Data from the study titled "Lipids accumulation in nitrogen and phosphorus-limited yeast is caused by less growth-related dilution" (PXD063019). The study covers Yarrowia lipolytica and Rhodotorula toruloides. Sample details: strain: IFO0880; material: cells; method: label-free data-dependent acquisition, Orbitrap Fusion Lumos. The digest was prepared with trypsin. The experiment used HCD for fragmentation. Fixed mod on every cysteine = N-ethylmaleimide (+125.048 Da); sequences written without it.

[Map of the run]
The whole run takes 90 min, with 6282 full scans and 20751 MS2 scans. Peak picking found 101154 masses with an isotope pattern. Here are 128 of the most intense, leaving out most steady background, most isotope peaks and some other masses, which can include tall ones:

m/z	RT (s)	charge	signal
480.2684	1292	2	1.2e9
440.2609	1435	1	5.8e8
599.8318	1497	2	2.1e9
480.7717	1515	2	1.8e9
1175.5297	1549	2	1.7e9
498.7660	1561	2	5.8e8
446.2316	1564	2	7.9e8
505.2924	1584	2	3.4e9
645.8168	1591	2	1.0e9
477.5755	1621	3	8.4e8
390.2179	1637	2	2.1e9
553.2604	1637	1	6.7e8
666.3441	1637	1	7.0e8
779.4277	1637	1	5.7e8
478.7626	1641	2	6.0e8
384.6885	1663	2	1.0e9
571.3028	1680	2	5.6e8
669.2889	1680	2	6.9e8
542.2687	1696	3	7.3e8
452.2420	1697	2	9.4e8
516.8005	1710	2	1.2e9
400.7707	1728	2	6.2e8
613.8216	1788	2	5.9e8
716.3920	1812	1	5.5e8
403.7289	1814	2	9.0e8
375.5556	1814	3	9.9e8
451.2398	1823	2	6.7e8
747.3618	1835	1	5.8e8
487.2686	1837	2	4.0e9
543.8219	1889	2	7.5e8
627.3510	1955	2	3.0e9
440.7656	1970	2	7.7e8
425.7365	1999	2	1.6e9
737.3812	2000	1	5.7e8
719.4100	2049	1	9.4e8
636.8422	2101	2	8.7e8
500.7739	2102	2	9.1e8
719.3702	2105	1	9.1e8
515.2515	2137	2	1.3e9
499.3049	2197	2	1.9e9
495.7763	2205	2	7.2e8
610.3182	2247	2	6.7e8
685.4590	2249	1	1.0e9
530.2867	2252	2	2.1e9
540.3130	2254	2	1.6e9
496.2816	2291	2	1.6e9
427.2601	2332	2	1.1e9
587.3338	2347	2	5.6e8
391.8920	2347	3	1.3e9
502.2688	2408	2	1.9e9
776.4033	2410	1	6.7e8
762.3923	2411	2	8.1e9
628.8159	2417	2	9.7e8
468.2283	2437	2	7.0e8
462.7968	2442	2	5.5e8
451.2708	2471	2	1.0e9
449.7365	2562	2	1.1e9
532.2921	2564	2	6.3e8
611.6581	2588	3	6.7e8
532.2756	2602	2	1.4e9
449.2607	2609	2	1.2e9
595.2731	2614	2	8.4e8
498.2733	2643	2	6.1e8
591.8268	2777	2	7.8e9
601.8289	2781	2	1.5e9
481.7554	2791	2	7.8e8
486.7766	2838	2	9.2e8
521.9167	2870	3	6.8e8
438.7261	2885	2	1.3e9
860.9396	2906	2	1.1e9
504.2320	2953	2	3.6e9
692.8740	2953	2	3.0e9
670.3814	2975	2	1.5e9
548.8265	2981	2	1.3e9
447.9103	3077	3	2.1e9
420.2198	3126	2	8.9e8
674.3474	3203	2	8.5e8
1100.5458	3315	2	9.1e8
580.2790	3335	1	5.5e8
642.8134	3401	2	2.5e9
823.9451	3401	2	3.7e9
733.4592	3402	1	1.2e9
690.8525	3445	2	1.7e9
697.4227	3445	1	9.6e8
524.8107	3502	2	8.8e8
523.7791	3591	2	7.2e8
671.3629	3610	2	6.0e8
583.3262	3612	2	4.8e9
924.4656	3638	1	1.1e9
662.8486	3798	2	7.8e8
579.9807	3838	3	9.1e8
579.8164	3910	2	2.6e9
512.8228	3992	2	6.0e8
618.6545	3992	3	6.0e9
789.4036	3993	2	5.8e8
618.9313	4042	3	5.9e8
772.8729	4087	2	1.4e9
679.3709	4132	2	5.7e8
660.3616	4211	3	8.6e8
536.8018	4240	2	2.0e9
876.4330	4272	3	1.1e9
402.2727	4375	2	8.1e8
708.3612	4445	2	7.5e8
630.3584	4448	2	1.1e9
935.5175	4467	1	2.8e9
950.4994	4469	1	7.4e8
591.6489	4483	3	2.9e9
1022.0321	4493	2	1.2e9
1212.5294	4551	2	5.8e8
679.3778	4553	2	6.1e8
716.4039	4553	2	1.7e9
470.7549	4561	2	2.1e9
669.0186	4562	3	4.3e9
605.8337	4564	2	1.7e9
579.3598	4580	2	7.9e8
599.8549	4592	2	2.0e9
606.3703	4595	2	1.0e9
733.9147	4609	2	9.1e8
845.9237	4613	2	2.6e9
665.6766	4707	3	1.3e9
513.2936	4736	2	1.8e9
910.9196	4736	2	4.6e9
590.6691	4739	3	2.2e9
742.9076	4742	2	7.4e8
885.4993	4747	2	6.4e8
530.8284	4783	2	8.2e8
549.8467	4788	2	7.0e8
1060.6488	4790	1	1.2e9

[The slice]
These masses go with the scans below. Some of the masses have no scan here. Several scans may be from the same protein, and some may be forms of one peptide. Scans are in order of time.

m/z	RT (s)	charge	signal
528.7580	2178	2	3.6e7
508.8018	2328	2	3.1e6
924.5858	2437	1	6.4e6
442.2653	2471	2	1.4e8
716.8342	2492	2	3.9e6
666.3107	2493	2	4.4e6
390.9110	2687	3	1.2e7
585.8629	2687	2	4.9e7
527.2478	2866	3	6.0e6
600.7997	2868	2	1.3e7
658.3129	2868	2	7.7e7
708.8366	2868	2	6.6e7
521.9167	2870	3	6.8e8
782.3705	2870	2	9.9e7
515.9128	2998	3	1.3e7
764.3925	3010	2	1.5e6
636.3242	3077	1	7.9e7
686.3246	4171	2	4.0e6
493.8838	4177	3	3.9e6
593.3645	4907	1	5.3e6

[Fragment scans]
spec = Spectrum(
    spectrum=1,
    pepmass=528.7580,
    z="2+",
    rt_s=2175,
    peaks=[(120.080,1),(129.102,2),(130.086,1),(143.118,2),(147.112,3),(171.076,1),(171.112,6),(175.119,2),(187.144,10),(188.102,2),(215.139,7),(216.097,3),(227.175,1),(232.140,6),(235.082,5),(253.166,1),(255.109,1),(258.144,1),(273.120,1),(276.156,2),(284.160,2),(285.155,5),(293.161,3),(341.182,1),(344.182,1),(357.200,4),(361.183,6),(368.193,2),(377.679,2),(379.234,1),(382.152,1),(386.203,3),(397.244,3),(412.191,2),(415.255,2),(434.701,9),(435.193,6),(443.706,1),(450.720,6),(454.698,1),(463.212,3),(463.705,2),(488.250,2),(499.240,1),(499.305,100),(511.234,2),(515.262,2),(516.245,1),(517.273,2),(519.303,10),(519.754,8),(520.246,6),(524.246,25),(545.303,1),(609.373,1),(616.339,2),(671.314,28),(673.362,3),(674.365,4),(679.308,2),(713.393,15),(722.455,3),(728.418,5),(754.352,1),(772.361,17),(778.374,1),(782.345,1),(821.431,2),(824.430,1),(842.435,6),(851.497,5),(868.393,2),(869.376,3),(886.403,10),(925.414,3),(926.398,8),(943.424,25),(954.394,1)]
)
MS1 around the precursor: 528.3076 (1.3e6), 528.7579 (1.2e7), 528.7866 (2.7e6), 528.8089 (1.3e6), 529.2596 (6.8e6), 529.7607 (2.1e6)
Labelled peaks:
175.119 → y1 +R
232.140 → y2 +G
361.183 → y3 +E
524.246 → y4 +Y
671.314 → y5 +F
772.361 → y6 +T
886.403 → y7 +N
443.706 → y7^2
943.424 → y8 +G
171.112 → b2 +LG
285.155 → b3 +N
386.203 → b4 +T
754.352 → y6-H2O
377.679 → y6-H2O^2
868.393 → y7-H2O
869.376 → y7-NH3
434.701 → y7-H2O^2
435.193 → y7-NH3^2
925.414 → y8-H2O
926.398 → y8-NH3
463.212 → y8-H2O^2
463.705 → y8-NH3^2
368.193 → b4-H2O
515.262 → b5-H2O
516.245 → b5-NH3
679.308 → b6-NH3
143.118 → a2
519.754 → prec-H2O^2
520.246 → prec-NH3^2
188.102 → NT-CO internal
216.097 → NT internal
255.109 → GNT-H2O internal
273.120 → GNT internal
120.080 → F immonium
Best hit: LGNTFYEGR - 99%
Source protein: Cortical protein marker for cell polarity-domain containing protein (FGENESH: predicted gene_3.445, A0A0K3CB65)
Likely also present: TLEPVDQVR, charge 2, m/z 528.79; its peaks: b2 215.139, b3 344.182, y4 517.273, y5 616.339, y6 713.393, y7 842.435

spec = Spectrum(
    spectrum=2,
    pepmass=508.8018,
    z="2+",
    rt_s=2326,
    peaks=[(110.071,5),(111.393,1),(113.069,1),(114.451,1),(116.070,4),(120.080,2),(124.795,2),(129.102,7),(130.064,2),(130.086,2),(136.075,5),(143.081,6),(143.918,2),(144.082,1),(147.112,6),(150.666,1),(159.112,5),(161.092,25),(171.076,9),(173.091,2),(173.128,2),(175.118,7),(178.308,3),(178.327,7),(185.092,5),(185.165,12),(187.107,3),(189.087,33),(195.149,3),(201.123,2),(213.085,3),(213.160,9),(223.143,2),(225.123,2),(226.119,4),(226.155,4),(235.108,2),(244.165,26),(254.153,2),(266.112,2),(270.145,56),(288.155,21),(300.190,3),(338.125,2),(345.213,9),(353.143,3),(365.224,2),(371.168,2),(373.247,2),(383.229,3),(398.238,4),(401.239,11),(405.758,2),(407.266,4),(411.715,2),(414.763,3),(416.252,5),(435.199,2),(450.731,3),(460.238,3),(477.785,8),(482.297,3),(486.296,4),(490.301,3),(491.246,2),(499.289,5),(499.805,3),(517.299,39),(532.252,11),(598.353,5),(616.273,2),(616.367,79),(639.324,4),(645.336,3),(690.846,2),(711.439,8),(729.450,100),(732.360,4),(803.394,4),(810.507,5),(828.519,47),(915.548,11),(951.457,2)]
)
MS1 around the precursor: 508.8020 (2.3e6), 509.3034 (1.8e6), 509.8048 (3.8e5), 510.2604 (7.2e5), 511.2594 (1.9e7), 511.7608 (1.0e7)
Labelled peaks:
147.112 → y1 +K
244.165 → y2 +P
345.213 → y3 +T
416.252 → y4 +A
517.299 → y5 +T
616.367 → y6 +V
729.450 → y7 +L
828.519 → y8 +V
414.763 → y8^2
915.548 → y9 +S
189.087 → b2 +TS
288.155 → b3 +V
401.239 → b4 +L
129.102 → y1-H2O
130.086 → y1-NH3
226.155 → y2-H2O
398.238 → y4-H2O
499.289 → y5-H2O
598.353 → y6-H2O
711.439 → y7-H2O
810.507 → y8-H2O
405.758 → y8-H2O^2
171.076 → b2-H2O
270.145 → b3-H2O
383.229 → b4-H2O
482.297 → b5-H2O
161.092 → a2
373.247 → a4
159.112 → SV-CO internal
173.091 → TA internal
173.128 → VT-CO internal
185.165 → VL-CO internal
187.107 → SV internal
201.123 → VT internal
213.160 → VL internal
300.190 → SVL internal
Best hit: TSVLVTATPK - 99%
Source protein: Cortical protein marker for cell polarity-domain containing protein (FGENESH: predicted gene_3.445, A0A0K3CB65)

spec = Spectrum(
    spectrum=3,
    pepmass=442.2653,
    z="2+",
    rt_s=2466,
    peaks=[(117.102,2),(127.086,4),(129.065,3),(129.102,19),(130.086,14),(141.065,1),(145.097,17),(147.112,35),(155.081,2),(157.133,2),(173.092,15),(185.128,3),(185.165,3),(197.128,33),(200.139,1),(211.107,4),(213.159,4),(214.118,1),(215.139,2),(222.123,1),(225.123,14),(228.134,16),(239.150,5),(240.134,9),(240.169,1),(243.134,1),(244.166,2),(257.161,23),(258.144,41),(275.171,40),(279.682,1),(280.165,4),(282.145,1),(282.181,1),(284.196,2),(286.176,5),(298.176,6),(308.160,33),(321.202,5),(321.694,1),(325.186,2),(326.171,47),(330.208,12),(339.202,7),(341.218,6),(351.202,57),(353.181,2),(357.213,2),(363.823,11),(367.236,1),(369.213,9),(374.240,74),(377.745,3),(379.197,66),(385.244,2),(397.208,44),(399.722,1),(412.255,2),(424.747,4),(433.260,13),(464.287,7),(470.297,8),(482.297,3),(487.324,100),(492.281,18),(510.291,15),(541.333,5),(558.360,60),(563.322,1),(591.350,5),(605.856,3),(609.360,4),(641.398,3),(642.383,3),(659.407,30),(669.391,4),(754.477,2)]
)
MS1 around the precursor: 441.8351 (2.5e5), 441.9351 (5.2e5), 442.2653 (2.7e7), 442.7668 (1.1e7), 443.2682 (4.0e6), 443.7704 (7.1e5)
Labelled peaks:
147.112 → y1 +K
275.171 → y2 +Q
374.240 → y3 +V
487.324 → y4 +L
244.166 → y4^2
558.360 → y5 +A
279.682 → y5^2
659.407 → y6 +T
330.208 → y6^2
225.123 → b2 +E(-h2o)L
326.171 → b3 +T
397.208 → b4 +A
510.291 → b5 +L
609.360 → b6 +V
129.102 → y1-H2O
130.086 → y1-NH3
257.161 → y2-H2O
258.144 → y2-NH3
357.213 → y3-NH3
470.297 → y4-NH3
541.333 → y5-NH3
641.398 → y6-H2O
642.383 → y6-NH3
321.202 → y6-H2O^2
321.694 → y6-NH3^2
754.477 → y7-H2O
377.745 → y7-H2O^2
308.160 → b3-H2O
379.197 → b4-H2O
492.281 → b5-H2O
591.350 → b6-H2O
197.128 → a2
298.176 → a3
369.213 → a4
482.297 → a5
433.260 → prec-H2O^2
145.097 → TA-CO internal
155.081 → TA-H2O internal
157.133 → AL-CO internal
173.092 → TA internal
185.128 → AL internal
185.165 → LV-CO internal
200.139 → VQ-CO internal
213.159 → LV internal
215.139 → LT internal
228.134 → VQ internal
284.196 → ALV internal
286.176 → LTA internal
341.218 → LVQ internal
385.244 → TALV internal
412.255 → ALVQ internal
Best hit: E(-h2o)LTALVQK - 55%; ELT(-h2o)ALVQK - 15%
Same sequence; the site is what is uncertain.
Source protein: 40S ribosomal protein S3 (Rt10032_c19g6211, A0A511KRP3), if the peptide is right

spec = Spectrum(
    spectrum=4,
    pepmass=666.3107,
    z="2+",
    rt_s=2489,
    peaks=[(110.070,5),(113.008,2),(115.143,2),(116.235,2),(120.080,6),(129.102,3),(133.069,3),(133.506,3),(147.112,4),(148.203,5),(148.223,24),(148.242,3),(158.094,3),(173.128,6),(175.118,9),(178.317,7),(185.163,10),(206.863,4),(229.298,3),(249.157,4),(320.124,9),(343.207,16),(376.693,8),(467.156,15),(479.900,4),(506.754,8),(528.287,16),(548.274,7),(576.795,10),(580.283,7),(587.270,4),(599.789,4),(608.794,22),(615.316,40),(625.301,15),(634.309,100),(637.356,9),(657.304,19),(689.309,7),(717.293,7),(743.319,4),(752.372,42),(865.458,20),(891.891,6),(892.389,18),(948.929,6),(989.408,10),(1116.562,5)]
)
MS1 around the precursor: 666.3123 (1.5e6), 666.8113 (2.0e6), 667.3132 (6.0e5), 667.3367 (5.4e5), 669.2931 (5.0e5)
Labelled peaks:
175.118 → y1 +R
343.207 → y3 +PA
528.287 → y5 +GQ
615.316 → y6 +S
752.372 → y7 +H
376.693 → y7^2
865.458 → y8 +L
506.754 → y9^2 +M(ox)
580.283 → y10^2 +F
608.794 → y11^2 +G
320.124 → b3 +DGF
467.156 → b4 +M(ox)
717.293 → b6 +LH
989.408 → b9 +SGQ
158.094 → y1-NH3
576.795 → y11-CH4SO^2
599.789 → y11-H2O^2
634.309 → prec-CH4SO^2
657.304 → prec-H2O^2
110.070 → H immonium
120.080 → F immonium
Best hit: DGFM(ox)LHSGQPAR - 99%
Source protein: 40S ribosomal protein S3 (Rt10032_c19g6211, A0A511KRP3)

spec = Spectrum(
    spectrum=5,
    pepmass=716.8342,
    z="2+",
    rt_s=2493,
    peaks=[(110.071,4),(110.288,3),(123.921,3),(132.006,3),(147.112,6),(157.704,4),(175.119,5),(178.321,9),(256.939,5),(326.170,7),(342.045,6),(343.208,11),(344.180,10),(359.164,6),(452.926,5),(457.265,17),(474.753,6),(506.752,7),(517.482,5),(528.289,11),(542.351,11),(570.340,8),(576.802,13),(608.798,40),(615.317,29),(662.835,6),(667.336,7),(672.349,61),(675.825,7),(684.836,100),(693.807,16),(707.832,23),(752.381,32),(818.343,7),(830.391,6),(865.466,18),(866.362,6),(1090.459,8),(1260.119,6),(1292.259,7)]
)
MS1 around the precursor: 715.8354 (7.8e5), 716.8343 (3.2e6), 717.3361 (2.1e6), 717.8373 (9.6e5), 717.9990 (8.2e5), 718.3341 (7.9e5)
Against scan 4, this peptide measures about 101.05 Da heavier. The two peak together, so the shorter may have broken off the longer in the ion source. Recurring here: that scan's y1, y3, y5, y6, y7, y8, y9^2 and y11^2. Moved by the same mass: that scan's b6 to 818.343 (b7 here), b9 to 1090.459 (b10 here).
Labelled peaks:
175.119 → y1 +R
343.208 → y3 +PA
528.289 → y5 +GQ
615.317 → y6 +S
752.381 → y7 +H
865.466 → y8 +L
506.752 → y9^2 +M(ox)
608.798 → y11^2 +GF
818.343 → b7
1090.459 → b10 +SGQ
474.753 → y9-CH4SO^2
576.802 → y11-CH4SO^2
684.836 → prec-CH4SO^2
707.832 → prec-H2O^2
110.071 → H immonium
Best hit: TDGFM(ox)LHSGQPAR - 99%
Source protein: 40S ribosomal protein S3 (Rt10032_c19g6211, A0A511KRP3)

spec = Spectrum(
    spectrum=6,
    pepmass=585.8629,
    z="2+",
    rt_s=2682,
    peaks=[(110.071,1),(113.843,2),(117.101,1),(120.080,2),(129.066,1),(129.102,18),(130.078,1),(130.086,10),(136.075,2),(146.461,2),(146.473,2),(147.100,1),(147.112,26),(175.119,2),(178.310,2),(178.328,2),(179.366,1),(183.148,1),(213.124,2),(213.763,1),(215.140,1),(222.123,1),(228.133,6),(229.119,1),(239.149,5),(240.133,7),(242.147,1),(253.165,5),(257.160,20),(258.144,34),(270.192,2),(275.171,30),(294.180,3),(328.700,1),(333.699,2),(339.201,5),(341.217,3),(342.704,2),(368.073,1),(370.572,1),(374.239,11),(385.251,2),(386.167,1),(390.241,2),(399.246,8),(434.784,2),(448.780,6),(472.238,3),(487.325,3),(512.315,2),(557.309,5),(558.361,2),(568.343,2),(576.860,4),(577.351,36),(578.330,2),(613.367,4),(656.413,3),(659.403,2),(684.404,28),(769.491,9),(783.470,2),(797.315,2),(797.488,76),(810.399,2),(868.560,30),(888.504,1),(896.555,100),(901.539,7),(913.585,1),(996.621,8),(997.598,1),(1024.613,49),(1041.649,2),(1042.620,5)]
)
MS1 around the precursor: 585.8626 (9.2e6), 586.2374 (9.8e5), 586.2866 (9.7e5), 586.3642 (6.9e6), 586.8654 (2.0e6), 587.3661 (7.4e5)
Labelled peaks:
147.112 → y1 +K
275.171 → y2 +Q
374.239 → y3 +V
487.325 → y4 +L
558.361 → y5 +A
659.403 → y6 +T
901.539 → y8 +EL
270.192 → b2 +IR
512.315 → b4 +EL
613.367 → b5 +T
684.404 → b6 +A
342.704 → b6^2
797.488 → b7 +L
399.246 → b7^2
896.555 → b8 +V
448.780 → b8^2
1024.613 → b9 +Q
129.102 → y1-H2O
130.086 → y1-NH3
257.160 → y2-H2O
258.144 → y2-NH3
253.165 → b2-NH3
333.699 → b6-H2O^2
390.241 → b7-H2O^2
769.491 → a7
868.560 → a8
996.621 → a9
576.860 → prec-H2O^2
577.351 → prec-NH3^2
215.140 → LT internal
228.133 → VQ internal
341.217 → LVQ internal
Best hit: IRELTALVQK - 99%
Source protein: 40S ribosomal protein S3 (Rt10032_c19g6211, A0A511KRP3)

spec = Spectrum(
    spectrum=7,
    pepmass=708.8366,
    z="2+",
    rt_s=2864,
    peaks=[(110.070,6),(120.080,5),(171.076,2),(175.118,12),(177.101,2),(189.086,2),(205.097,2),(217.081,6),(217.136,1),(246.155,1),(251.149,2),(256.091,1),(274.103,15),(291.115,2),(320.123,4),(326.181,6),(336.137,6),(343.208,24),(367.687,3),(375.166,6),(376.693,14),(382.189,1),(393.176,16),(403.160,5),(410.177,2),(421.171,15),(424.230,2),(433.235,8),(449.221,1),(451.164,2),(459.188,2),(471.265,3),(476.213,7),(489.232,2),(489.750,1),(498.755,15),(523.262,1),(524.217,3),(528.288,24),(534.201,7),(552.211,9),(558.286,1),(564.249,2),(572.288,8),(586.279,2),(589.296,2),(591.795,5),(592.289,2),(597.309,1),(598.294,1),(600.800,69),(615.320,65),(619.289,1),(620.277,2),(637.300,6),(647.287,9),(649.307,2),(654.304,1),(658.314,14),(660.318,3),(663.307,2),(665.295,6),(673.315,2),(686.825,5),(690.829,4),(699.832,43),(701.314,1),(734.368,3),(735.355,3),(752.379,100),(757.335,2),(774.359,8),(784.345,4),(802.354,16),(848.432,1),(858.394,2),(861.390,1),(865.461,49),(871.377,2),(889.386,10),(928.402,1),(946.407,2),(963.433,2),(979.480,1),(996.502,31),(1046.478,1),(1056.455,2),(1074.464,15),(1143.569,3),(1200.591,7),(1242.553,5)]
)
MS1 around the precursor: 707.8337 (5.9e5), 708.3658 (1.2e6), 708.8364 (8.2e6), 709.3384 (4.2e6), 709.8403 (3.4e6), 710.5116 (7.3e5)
Against scan 5, the neutral mass is about 16.00 Da lighter. Shared peaks include that scan's y1, y3, y5, y6, y7 and y8. Shifted by that mass, divided by the ion's charge: that scan's b7 to 802.354, b10 to 1074.464, y9^2 to 498.755, y11^2 to 600.800.
Labelled peaks:
175.118 → y1 +R
246.155 → y2 +A
343.208 → y3 +P
471.265 → y4 +Q
528.288 → y5 +G
615.320 → y6 +S
752.379 → y7 +H
376.693 → y7^2
865.461 → y8 +L
433.235 → y8^2
996.502 → y9 +M
498.755 → y9^2
1143.569 → y10 +F
572.288 → y10^2
1200.591 → y11 +G
600.800 → y11^2
658.314 → y12^2 +D
217.081 → b2 +TD
274.103 → b3 +G
421.171 → b4 +F
552.211 → b5 +M
665.295 → b6 +L
802.354 → b7 +H
889.386 → b8 +S
946.407 → b9 +G
1074.464 → b10 +Q
1242.553 → b12 +PA
326.181 → y3-NH3
597.309 → y6-H2O
598.294 → y6-NH3
734.368 → y7-H2O
735.355 → y7-NH3
367.687 → y7-H2O^2
848.432 → y8-NH3
424.230 → y8-H2O^2
979.480 → y9-NH3
489.750 → y9-H2O^2
591.795 → y11-H2O^2
592.289 → y11-NH3^2
649.307 → y12-H2O^2
256.091 → b3-H2O
403.160 → b4-H2O
534.201 → b5-H2O
647.287 → b6-H2O
784.345 → b7-H2O
871.377 → b8-H2O
928.402 → b9-H2O
1056.455 → b10-H2O
189.086 → a2
393.176 → a4
524.217 → a5
637.300 → a6
774.359 → a7
861.390 → a8
699.832 → prec-H2O^2
177.101 → GF-CO internal
205.097 → GF internal
251.149 → LH internal
320.123 → DGF internal
336.137 → GFM internal
382.189 → MLH internal
410.177 → HSGQ internal
449.221 → GFML internal
451.164 → DGFM internal
110.070 → H immonium
120.080 → F immonium
Best hit: TDGFMLHSGQPAR - 99%
Source protein: 40S ribosomal protein S3 (Rt10032_c19g6211, A0A511KRP3)

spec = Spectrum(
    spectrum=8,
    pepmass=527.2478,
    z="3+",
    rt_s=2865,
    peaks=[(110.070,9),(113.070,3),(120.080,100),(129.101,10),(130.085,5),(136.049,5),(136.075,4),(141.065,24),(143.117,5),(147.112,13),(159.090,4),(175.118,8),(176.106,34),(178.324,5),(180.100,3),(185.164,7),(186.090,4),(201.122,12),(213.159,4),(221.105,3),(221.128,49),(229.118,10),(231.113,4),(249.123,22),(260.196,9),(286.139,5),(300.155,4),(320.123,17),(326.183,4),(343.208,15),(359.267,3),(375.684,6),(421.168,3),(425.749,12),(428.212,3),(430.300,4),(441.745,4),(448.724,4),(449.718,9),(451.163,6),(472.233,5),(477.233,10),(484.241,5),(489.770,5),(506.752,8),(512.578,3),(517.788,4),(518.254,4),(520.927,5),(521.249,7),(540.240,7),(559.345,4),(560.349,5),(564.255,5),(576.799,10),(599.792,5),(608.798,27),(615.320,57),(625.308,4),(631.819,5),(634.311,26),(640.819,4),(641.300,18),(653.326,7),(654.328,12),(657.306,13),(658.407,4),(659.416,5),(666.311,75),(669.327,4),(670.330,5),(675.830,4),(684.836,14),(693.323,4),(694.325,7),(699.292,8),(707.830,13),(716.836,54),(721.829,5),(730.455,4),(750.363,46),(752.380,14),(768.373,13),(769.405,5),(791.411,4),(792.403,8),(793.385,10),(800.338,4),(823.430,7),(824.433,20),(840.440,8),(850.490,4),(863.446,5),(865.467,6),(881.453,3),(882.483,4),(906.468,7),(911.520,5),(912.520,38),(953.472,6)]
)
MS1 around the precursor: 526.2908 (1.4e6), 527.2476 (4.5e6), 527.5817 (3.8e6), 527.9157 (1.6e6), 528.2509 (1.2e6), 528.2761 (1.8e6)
Against scan 5, the neutral mass is about 147.07 Da heavier. Recurring here: scan 5's y1, y3, y6, y7, y8, y9^2 and y11^2.
Labelled peaks:
175.118 → y1 +R
343.208 → y3 +PA
615.320 → y6 +SGQ
752.380 → y7 +H
865.467 → y8 +L
506.752 → y9^2 +M(ox)
608.798 → y11^2 +GF
666.311 → y12^2 +D
716.836 → y13^2 +T
249.123 → b2 +FT
421.168 → b4 +DG
326.183 → y3-NH3
576.799 → y11-CH4SO^2
599.792 → y11-H2O^2
634.311 → y12-CH4SO^2
657.306 → y12-H2O^2
684.836 → y13-CH4SO^2
707.830 → y13-H2O^2
231.113 → b2-H2O
221.128 → a2
521.249 → prec-H2O^3
320.123 → DGF internal
110.070 → H immonium
120.080 → F immonium
Best hit: FTDGFM(ox)LHSGQPAR - 99%
Source protein: 40S ribosomal protein S3 (Rt10032_c19g6211, A0A511KRP3)

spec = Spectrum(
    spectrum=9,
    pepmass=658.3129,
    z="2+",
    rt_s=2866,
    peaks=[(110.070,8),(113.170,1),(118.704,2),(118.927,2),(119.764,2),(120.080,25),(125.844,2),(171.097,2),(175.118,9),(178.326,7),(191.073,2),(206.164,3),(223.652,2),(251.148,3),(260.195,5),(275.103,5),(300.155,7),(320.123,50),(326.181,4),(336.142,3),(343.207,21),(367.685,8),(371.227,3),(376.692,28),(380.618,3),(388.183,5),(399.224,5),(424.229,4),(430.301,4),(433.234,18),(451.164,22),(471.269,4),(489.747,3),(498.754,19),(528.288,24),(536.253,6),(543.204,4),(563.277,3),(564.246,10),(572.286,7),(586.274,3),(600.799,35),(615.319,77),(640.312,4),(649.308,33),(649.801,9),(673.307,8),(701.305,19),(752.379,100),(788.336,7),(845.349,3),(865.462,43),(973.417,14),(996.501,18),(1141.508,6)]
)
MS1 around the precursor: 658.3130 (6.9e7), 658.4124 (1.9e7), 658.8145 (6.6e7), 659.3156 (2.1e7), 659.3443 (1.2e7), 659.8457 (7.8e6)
Against scan 4, this peptide measures about 16.00 Da lighter. Recurring here: scan 4's b3, y1, y3, y5, y6, y7, y7^2 and y8. Shifted by that mass, divided by the ion's charge: that scan's b4 to 451.164, b6 to 701.305, b9 to 973.417, y9^2 to 498.754, y10^2 to 572.286.
Labelled peaks:
175.118 → y1 +R
343.207 → y3 +PA
471.269 → y4 +Q
528.288 → y5 +G
615.319 → y6 +S
752.379 → y7 +H
376.692 → y7^2
865.462 → y8 +L
433.234 → y8^2
996.501 → y9 +M
498.754 → y9^2
572.286 → y10^2 +F
600.799 → y11^2 +G
320.123 → b3 +DGF
451.164 → b4 +M
564.246 → b5 +L
701.305 → b6 +H
788.336 → b7 +S
973.417 → b9 +GQ
1141.508 → b11 +PA
326.181 → y3-NH3
367.685 → y7-H2O^2
424.229 → y8-H2O^2
489.747 → y9-H2O^2
563.277 → y10-H2O^2
536.253 → a5
673.307 → a6
649.308 → prec-H2O^2
649.801 → prec-NH3^2
251.148 → LH internal
110.070 → H immonium
120.080 → F immonium
Best hit: DGFMLHSGQPAR - 99%
Source protein: 40S ribosomal protein S3 (Rt10032_c19g6211, A0A511KRP3)

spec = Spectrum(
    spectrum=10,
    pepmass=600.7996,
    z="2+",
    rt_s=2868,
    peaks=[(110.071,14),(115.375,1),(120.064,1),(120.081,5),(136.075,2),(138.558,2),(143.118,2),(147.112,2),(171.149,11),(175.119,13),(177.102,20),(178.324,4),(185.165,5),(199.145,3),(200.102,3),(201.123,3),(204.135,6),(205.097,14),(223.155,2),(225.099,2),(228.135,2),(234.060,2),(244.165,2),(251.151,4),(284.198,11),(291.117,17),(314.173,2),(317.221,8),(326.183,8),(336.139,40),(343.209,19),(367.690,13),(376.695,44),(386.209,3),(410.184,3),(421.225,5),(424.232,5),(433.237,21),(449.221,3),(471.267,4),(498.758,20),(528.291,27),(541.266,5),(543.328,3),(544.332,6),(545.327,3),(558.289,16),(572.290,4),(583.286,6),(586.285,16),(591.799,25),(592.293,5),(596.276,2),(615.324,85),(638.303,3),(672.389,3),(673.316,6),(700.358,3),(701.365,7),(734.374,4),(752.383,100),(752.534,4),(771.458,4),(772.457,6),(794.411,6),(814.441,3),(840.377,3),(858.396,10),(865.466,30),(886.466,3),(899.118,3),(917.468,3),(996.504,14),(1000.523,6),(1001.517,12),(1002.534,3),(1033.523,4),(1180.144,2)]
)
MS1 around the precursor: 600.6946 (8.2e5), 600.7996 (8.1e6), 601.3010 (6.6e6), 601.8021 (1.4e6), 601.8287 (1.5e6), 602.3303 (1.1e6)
Compared with scan 9, the neutral mass is about 115.03 Da lighter. The two peak together, so the shorter may have broken off the longer in the ion source. The peaks in common include that scan's y6, y7, y7^2, y8, y8^2, y9, y9^2 and y10^2. Shifted by that mass: that scan's b3 to 205.097 (b2 here), b4 to 336.139 (b3 here), b5 to 449.221 (b4 here), b6 to 586.285 (b5 here), b7 to 673.316 (b6 here).
Labelled peaks:
175.119 → y1 +R
343.209 → y3 +PA
471.267 → y4 +Q
528.291 → y5 +G
615.324 → y6 +S
752.383 → y7 +H
376.695 → y7^2
865.466 → y8 +L
433.237 → y8^2
996.504 → y9 +M
498.758 → y9^2
572.290 → y10^2 +F
205.097 → b2 +GF
336.139 → b3 +M
449.221 → b4 +L
586.285 → b5 +H
673.316 → b6 +S
858.396 → b8 +GQ
326.183 → y3-NH3
734.374 → y7-H2O
367.690 → y7-H2O^2
424.232 → y8-H2O^2
840.377 → b8-H2O
177.102 → a2
421.225 → a4
558.289 → a5
591.799 → prec-H2O^2
592.293 → prec-NH3^2
223.155 → LH-CO internal
225.099 → HS internal
251.151 → LH internal
110.071 → H immonium
120.081 → F immonium
Best hit: GFMLHSGQPAR - 99%
Source protein: 40S ribosomal protein S3 (Rt10032_c19g6211, A0A511KRP3)

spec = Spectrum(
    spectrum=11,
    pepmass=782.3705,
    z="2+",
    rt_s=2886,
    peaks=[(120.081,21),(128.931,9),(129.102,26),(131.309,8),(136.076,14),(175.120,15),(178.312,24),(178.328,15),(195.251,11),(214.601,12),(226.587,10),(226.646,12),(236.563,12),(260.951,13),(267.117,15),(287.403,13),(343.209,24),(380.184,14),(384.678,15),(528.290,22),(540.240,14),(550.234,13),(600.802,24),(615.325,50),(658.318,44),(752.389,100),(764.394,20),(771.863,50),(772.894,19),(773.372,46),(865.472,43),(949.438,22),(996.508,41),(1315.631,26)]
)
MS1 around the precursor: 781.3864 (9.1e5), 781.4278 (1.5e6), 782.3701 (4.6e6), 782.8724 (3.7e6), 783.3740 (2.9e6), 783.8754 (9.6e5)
Compared with scan 8, this peptide measures about 16.00 Da lighter. Shared peaks include that scan's y1, y3, y6, y7 and y8. Moved by the same mass, divided by the ion's charge: scan 8's y11^2 to 600.802, y12^2 to 658.318.
Labelled peaks:
175.120 → y1 +R
343.209 → y3 +PA
528.290 → y5 +GQ
615.325 → y6 +S
752.389 → y7 +H
865.472 → y8 +L
996.508 → y9 +M
600.802 → y11^2 +GF
1315.631 → y12 +D
658.318 → y12^2
949.438 → b8
550.234 → b5-H2O
773.372 → prec-H2O^2
120.081 → F immonium
Best hit: FTDGFMLHSGQPAR - 99%
Source protein: 40S ribosomal protein S3 (Rt10032_c19g6211, A0A511KRP3)

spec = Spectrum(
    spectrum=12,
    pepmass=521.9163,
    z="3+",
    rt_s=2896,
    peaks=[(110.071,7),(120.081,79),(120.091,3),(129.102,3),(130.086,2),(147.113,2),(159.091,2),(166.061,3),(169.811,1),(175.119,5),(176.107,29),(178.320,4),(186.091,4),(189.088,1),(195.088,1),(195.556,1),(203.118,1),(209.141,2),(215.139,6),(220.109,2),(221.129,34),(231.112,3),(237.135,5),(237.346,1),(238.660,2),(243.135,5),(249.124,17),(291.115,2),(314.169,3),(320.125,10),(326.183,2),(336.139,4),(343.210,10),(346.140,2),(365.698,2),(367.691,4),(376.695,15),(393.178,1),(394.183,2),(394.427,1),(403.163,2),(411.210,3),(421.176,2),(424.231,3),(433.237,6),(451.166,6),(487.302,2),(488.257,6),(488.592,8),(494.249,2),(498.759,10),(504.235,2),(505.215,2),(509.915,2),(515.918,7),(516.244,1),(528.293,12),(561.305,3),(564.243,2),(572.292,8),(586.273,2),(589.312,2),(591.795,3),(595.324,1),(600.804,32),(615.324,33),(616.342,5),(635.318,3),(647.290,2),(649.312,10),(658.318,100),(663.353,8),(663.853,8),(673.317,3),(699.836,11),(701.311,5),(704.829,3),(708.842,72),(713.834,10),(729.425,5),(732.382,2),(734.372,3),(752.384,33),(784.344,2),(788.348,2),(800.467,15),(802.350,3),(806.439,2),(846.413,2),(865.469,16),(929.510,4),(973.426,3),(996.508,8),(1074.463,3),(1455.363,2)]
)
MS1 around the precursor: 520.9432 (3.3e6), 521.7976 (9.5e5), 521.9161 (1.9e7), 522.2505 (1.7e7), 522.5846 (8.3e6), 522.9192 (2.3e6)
The same neutral mass as scan 11, in a different charge state and at about the same time. Recurring here: scan 11's y3, y5, y6, y7, y8, y9, y11^2 and y12^2.
Labelled peaks:
175.119 → y1 +R
343.210 → y3 +PA
528.293 → y5 +GQ
615.324 → y6 +S
752.384 → y7 +H
376.695 → y7^2
865.469 → y8 +L
433.237 → y8^2
996.508 → y9 +M
498.759 → y9^2
572.292 → y10^2 +F
600.804 → y11^2 +G
658.318 → y12^2 +D
708.842 → y13^2 +T
249.124 → b2 +FT
421.176 → b4 +DG
326.183 → y3-NH3
734.372 → y7-H2O
367.691 → y7-H2O^2
424.231 → y8-H2O^2
591.795 → y11-H2O^2
649.312 → y12-H2O^2
699.836 → y13-H2O^2
231.112 → b2-H2O
346.140 → b3-H2O
403.163 → b4-H2O
221.129 → a2
393.178 → a4
515.918 → prec-H2O^3
516.244 → prec-NH3^3
320.125 → DGF internal
336.139 → GFM internal
451.166 → DGFM internal
110.071 → H immonium
120.081 → F immonium
Best hit: FTDGFMLHSGQPAR - 99%
Source protein: 40S ribosomal protein S3 (Rt10032_c19g6211, A0A511KRP3)

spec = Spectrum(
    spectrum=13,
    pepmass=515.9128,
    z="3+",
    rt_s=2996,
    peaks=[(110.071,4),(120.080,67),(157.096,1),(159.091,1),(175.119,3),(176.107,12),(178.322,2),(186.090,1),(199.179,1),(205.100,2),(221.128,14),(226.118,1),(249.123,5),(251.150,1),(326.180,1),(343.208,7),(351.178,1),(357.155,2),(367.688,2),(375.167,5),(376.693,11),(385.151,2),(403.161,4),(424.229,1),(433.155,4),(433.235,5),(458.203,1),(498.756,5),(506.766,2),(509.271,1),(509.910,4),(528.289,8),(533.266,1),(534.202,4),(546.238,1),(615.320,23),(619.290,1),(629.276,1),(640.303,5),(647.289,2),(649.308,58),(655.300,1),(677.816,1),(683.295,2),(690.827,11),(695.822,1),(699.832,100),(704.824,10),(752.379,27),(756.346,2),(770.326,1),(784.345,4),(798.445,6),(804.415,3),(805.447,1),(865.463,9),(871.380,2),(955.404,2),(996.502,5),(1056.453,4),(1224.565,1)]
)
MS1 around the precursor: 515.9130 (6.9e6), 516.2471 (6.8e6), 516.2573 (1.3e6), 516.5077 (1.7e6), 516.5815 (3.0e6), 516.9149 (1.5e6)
Against scan 11, the neutral mass is about 18.01 Da lighter. Recurring here: scan 11's y1, y3, y5, y6, y7, y8 and y9. Shifted by that mass, divided by the ion's charge: that scan's y12^2 to 649.308.
Labelled peaks:
175.119 → y1 +R
343.208 → y3 +PA
528.289 → y5 +GQ
615.320 → y6 +S
752.379 → y7 +H
376.693 → y7^2
865.463 → y8 +L
433.235 → y8^2
996.502 → y9 +M
498.756 → y9^2
649.308 → y12^2 +D(-h2o)GF
699.832 → y13^2 +T
249.123 → b2 +FT
403.161 → b4 +D(-h2o)G
326.180 → y3-NH3
367.688 → y7-H2O^2
424.229 → y8-H2O^2
640.303 → y12-H2O^2
690.827 → y13-H2O^2
385.151 → b4-H2O
221.128 → a2
375.167 → a4
509.910 → prec-H2O^3
226.118 → QP internal
251.150 → LH internal
433.155 → D(-h2o)GFM internal
110.071 → H immonium
120.080 → F immonium
Best hit: FTD(-h2o)GFMLHSGQPAR - 85%
Source protein: 40S ribosomal protein S3 (Rt10032_c19g6211, A0A511KRP3)

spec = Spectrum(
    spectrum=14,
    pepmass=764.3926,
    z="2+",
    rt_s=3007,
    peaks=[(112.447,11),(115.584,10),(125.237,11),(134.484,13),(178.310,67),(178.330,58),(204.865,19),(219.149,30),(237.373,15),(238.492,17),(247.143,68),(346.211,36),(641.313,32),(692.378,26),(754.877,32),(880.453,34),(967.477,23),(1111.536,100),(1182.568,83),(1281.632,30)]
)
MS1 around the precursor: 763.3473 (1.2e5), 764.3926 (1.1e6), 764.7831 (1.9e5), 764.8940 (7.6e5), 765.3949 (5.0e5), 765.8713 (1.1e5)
Labelled peaks:
692.378 → y6
880.453 → y8 +TS
967.477 → y9 +S
1111.536 → y11 +GS
1182.568 → y12 +A
1281.632 → y13 +V
641.313 → y13^2
247.143 → b2 +VF
346.211 → b3 +V
219.149 → a2
Best hit: VFVAGSSTSGSPYLR - 90%
Source protein: Cortical protein marker for cell polarity-domain containing protein (FGENESH: predicted gene_3.445, A0A0K3CB65)

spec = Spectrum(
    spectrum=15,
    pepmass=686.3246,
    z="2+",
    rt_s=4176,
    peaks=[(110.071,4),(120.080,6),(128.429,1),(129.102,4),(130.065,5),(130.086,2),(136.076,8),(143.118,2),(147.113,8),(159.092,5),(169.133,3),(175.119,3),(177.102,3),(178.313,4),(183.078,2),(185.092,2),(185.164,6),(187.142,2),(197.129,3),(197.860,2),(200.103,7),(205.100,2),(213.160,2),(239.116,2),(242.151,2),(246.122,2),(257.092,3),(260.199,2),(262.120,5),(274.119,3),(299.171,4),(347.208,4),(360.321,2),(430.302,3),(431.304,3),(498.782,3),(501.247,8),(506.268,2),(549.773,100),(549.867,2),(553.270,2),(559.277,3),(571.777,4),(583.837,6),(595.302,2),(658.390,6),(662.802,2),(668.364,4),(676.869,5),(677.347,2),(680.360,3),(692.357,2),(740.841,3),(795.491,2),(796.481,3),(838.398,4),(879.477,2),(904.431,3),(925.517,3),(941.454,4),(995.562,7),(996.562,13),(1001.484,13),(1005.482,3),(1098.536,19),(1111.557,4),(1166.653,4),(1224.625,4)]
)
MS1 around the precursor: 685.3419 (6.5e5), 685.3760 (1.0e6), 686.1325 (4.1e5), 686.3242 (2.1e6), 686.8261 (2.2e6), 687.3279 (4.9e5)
Labelled peaks:
147.113 → y1 +K
506.268 → y4 +VME
904.431 → y7 +CAV
1001.484 → y8 +P
501.247 → y8^2
1098.536 → y9 +P
549.773 → y9^2
274.119 → b2 +WS
129.102 → y1-H2O
130.086 → y1-NH3
246.122 → a2
185.092 → SP internal
159.092 → W immonium
Best hit: WSPPCAVVMEK - 85%
Source protein: BY PROTMAP: gi|472587048|gb|EMS24547.1| Ysc84 actin-binding domain protein [Rhodosporidium toruloides NP11] gi|647394767|emb|CDR36001.1| RHTO0S01e12002g1_1 [Rhodosporidium toruloides] (FGENESH: predicted gene_2.368, A0A0K3C8Z4)

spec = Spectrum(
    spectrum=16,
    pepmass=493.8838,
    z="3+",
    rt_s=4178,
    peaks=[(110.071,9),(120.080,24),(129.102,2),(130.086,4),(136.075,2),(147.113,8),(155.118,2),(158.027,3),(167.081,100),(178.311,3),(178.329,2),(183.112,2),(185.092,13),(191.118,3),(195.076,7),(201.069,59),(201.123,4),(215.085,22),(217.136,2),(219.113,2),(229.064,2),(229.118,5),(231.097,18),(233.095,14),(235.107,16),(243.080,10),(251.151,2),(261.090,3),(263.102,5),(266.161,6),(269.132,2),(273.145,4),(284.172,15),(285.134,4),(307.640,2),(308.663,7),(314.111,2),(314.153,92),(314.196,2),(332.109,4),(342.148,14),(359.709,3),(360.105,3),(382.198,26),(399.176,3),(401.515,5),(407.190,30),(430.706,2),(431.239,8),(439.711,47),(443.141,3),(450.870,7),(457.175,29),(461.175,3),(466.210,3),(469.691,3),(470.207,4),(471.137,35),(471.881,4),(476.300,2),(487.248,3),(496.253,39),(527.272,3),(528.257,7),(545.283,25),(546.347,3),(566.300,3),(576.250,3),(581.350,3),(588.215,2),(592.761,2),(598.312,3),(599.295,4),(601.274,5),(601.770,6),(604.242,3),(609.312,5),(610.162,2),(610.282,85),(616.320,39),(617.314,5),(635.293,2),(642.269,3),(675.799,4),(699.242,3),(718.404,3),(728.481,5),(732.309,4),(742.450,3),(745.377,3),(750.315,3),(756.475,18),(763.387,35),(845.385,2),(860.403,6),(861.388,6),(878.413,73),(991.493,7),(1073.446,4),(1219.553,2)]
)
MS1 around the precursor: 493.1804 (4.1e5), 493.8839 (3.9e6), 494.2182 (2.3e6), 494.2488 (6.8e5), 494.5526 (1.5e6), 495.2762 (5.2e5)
Labelled peaks:
147.113 → y1 +K
284.172 → y2 +H
431.239 → y3 +F
545.283 → y4 +N
273.145 → y4^2
616.320 → y5 +A
308.663 → y5^2
763.387 → y6 +F
382.198 → y6^2
878.413 → y7 +D
439.711 → y7^2
991.493 → y8 +L
496.253 → y8^2
1219.553 → y9 +C
610.282 → y9^2
407.190 → y9^3
675.799 → y10^2 +M
450.870 → y10^3
261.090 → b2 +EM
129.102 → y1-H2O
130.086 → y1-NH3
266.161 → y2-H2O
527.272 → y4-H2O
528.257 → y4-NH3
599.295 → y5-NH3
860.403 → y7-H2O
861.388 → y7-NH3
430.706 → y7-H2O^2
487.248 → y8-H2O^2
601.274 → y9-H2O^2
601.770 → y9-NH3^2
243.080 → b2-H2O
471.137 → b3-H2O
699.242 → b5-H2O
233.095 → a2
191.118 → FA-CO internal
201.123 → LD-CO internal
219.113 → FA internal
229.118 → LD internal
235.107 → DF-CO internal
263.102 → DF internal
285.134 → FH internal
314.153 → CL-CO internal
332.109 → MC-CO internal
342.148 → CL internal
360.105 → MC internal
399.176 → NFH internal
457.175 → CLD internal
588.215 → MCLD internal
604.242 → CLDF internal
110.071 → H immonium
120.080 → F immonium
Best hit: EMCLDFANFHK - 99%
Source protein: PX domain-containing protein (AAT19DRAFT_9228, A0A2T0AJP6)

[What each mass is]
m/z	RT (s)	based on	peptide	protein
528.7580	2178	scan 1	LGNTFYEGR	Cortical protein marker for cell polarity-domain containing protein (A0A0K3CB65)
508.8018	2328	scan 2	TSVLVTATPK	Cortical protein marker for cell polarity-domain containing protein (A0A0K3CB65)
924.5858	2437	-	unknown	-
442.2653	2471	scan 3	E(-h2o)LTALVQK (uncertain)	40S ribosomal protein S3 (A0A511KRP3), if the peptide is right
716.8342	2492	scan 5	TDGFM(ox)LHSGQPAR	40S ribosomal protein S3 (A0A511KRP3)
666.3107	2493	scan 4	DGFM(ox)LHSGQPAR	40S ribosomal protein S3 (A0A511KRP3)
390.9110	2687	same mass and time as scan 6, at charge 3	IRELTALVQK	40S ribosomal protein S3 (A0A511KRP3)
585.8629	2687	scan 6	IRELTALVQK	40S ribosomal protein S3 (A0A511KRP3)
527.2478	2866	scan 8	FTDGFM(ox)LHSGQPAR	40S ribosomal protein S3 (A0A511KRP3)
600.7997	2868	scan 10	GFMLHSGQPAR	40S ribosomal protein S3 (A0A511KRP3)
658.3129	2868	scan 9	DGFMLHSGQPAR	40S ribosomal protein S3 (A0A511KRP3)
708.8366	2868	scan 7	TDGFMLHSGQPAR	40S ribosomal protein S3 (A0A511KRP3)
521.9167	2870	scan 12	FTDGFMLHSGQPAR	40S ribosomal protein S3 (A0A511KRP3)
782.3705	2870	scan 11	FTDGFMLHSGQPAR	40S ribosomal protein S3 (A0A511KRP3)
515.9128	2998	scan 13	FTD(-h2o)GFMLHSGQPAR	40S ribosomal protein S3 (A0A511KRP3)
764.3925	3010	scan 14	VFVAGSSTSGSPYLR	Cortical protein marker for cell polarity-domain containing protein (A0A0K3CB65)
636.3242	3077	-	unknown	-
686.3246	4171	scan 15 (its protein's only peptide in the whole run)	WSPPCAVVMEK	BY PROTMAP: gi|472587048|gb|EMS24547.1| Ysc84 actin-binding domain protein [Rhodosporidium toruloides NP11] gi|647394767|emb|CDR36001.1| RHTO0S01e12002g1_1 [Rhodosporidium toruloides] (A0A0K3C8Z4) (rests on one peptide)
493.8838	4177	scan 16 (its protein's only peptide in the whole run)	EMCLDFANFHK	PX domain-containing protein (A0A2T0AJP6) (rests on one peptide)
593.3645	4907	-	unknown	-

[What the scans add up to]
- Scans 1, 2 and 14: 3 peptides of Cortical protein marker for cell polarity-domain containing protein (FGENESH: predicted gene_3.445, A0A0K3CB65). These scans cover residues 284-292, 473-482 and 1096-1110 of its 1382 residues.
- Scans 4, 5, 6, 7, 8, 9, 10, 11, 12 and 13: 5 peptides of 40S ribosomal protein S3 (Rt10032_c19g6211, A0A511KRP3). These scans cover residues 68-77 and 154-167 of its 264 residues. Scan 3 may belong here too.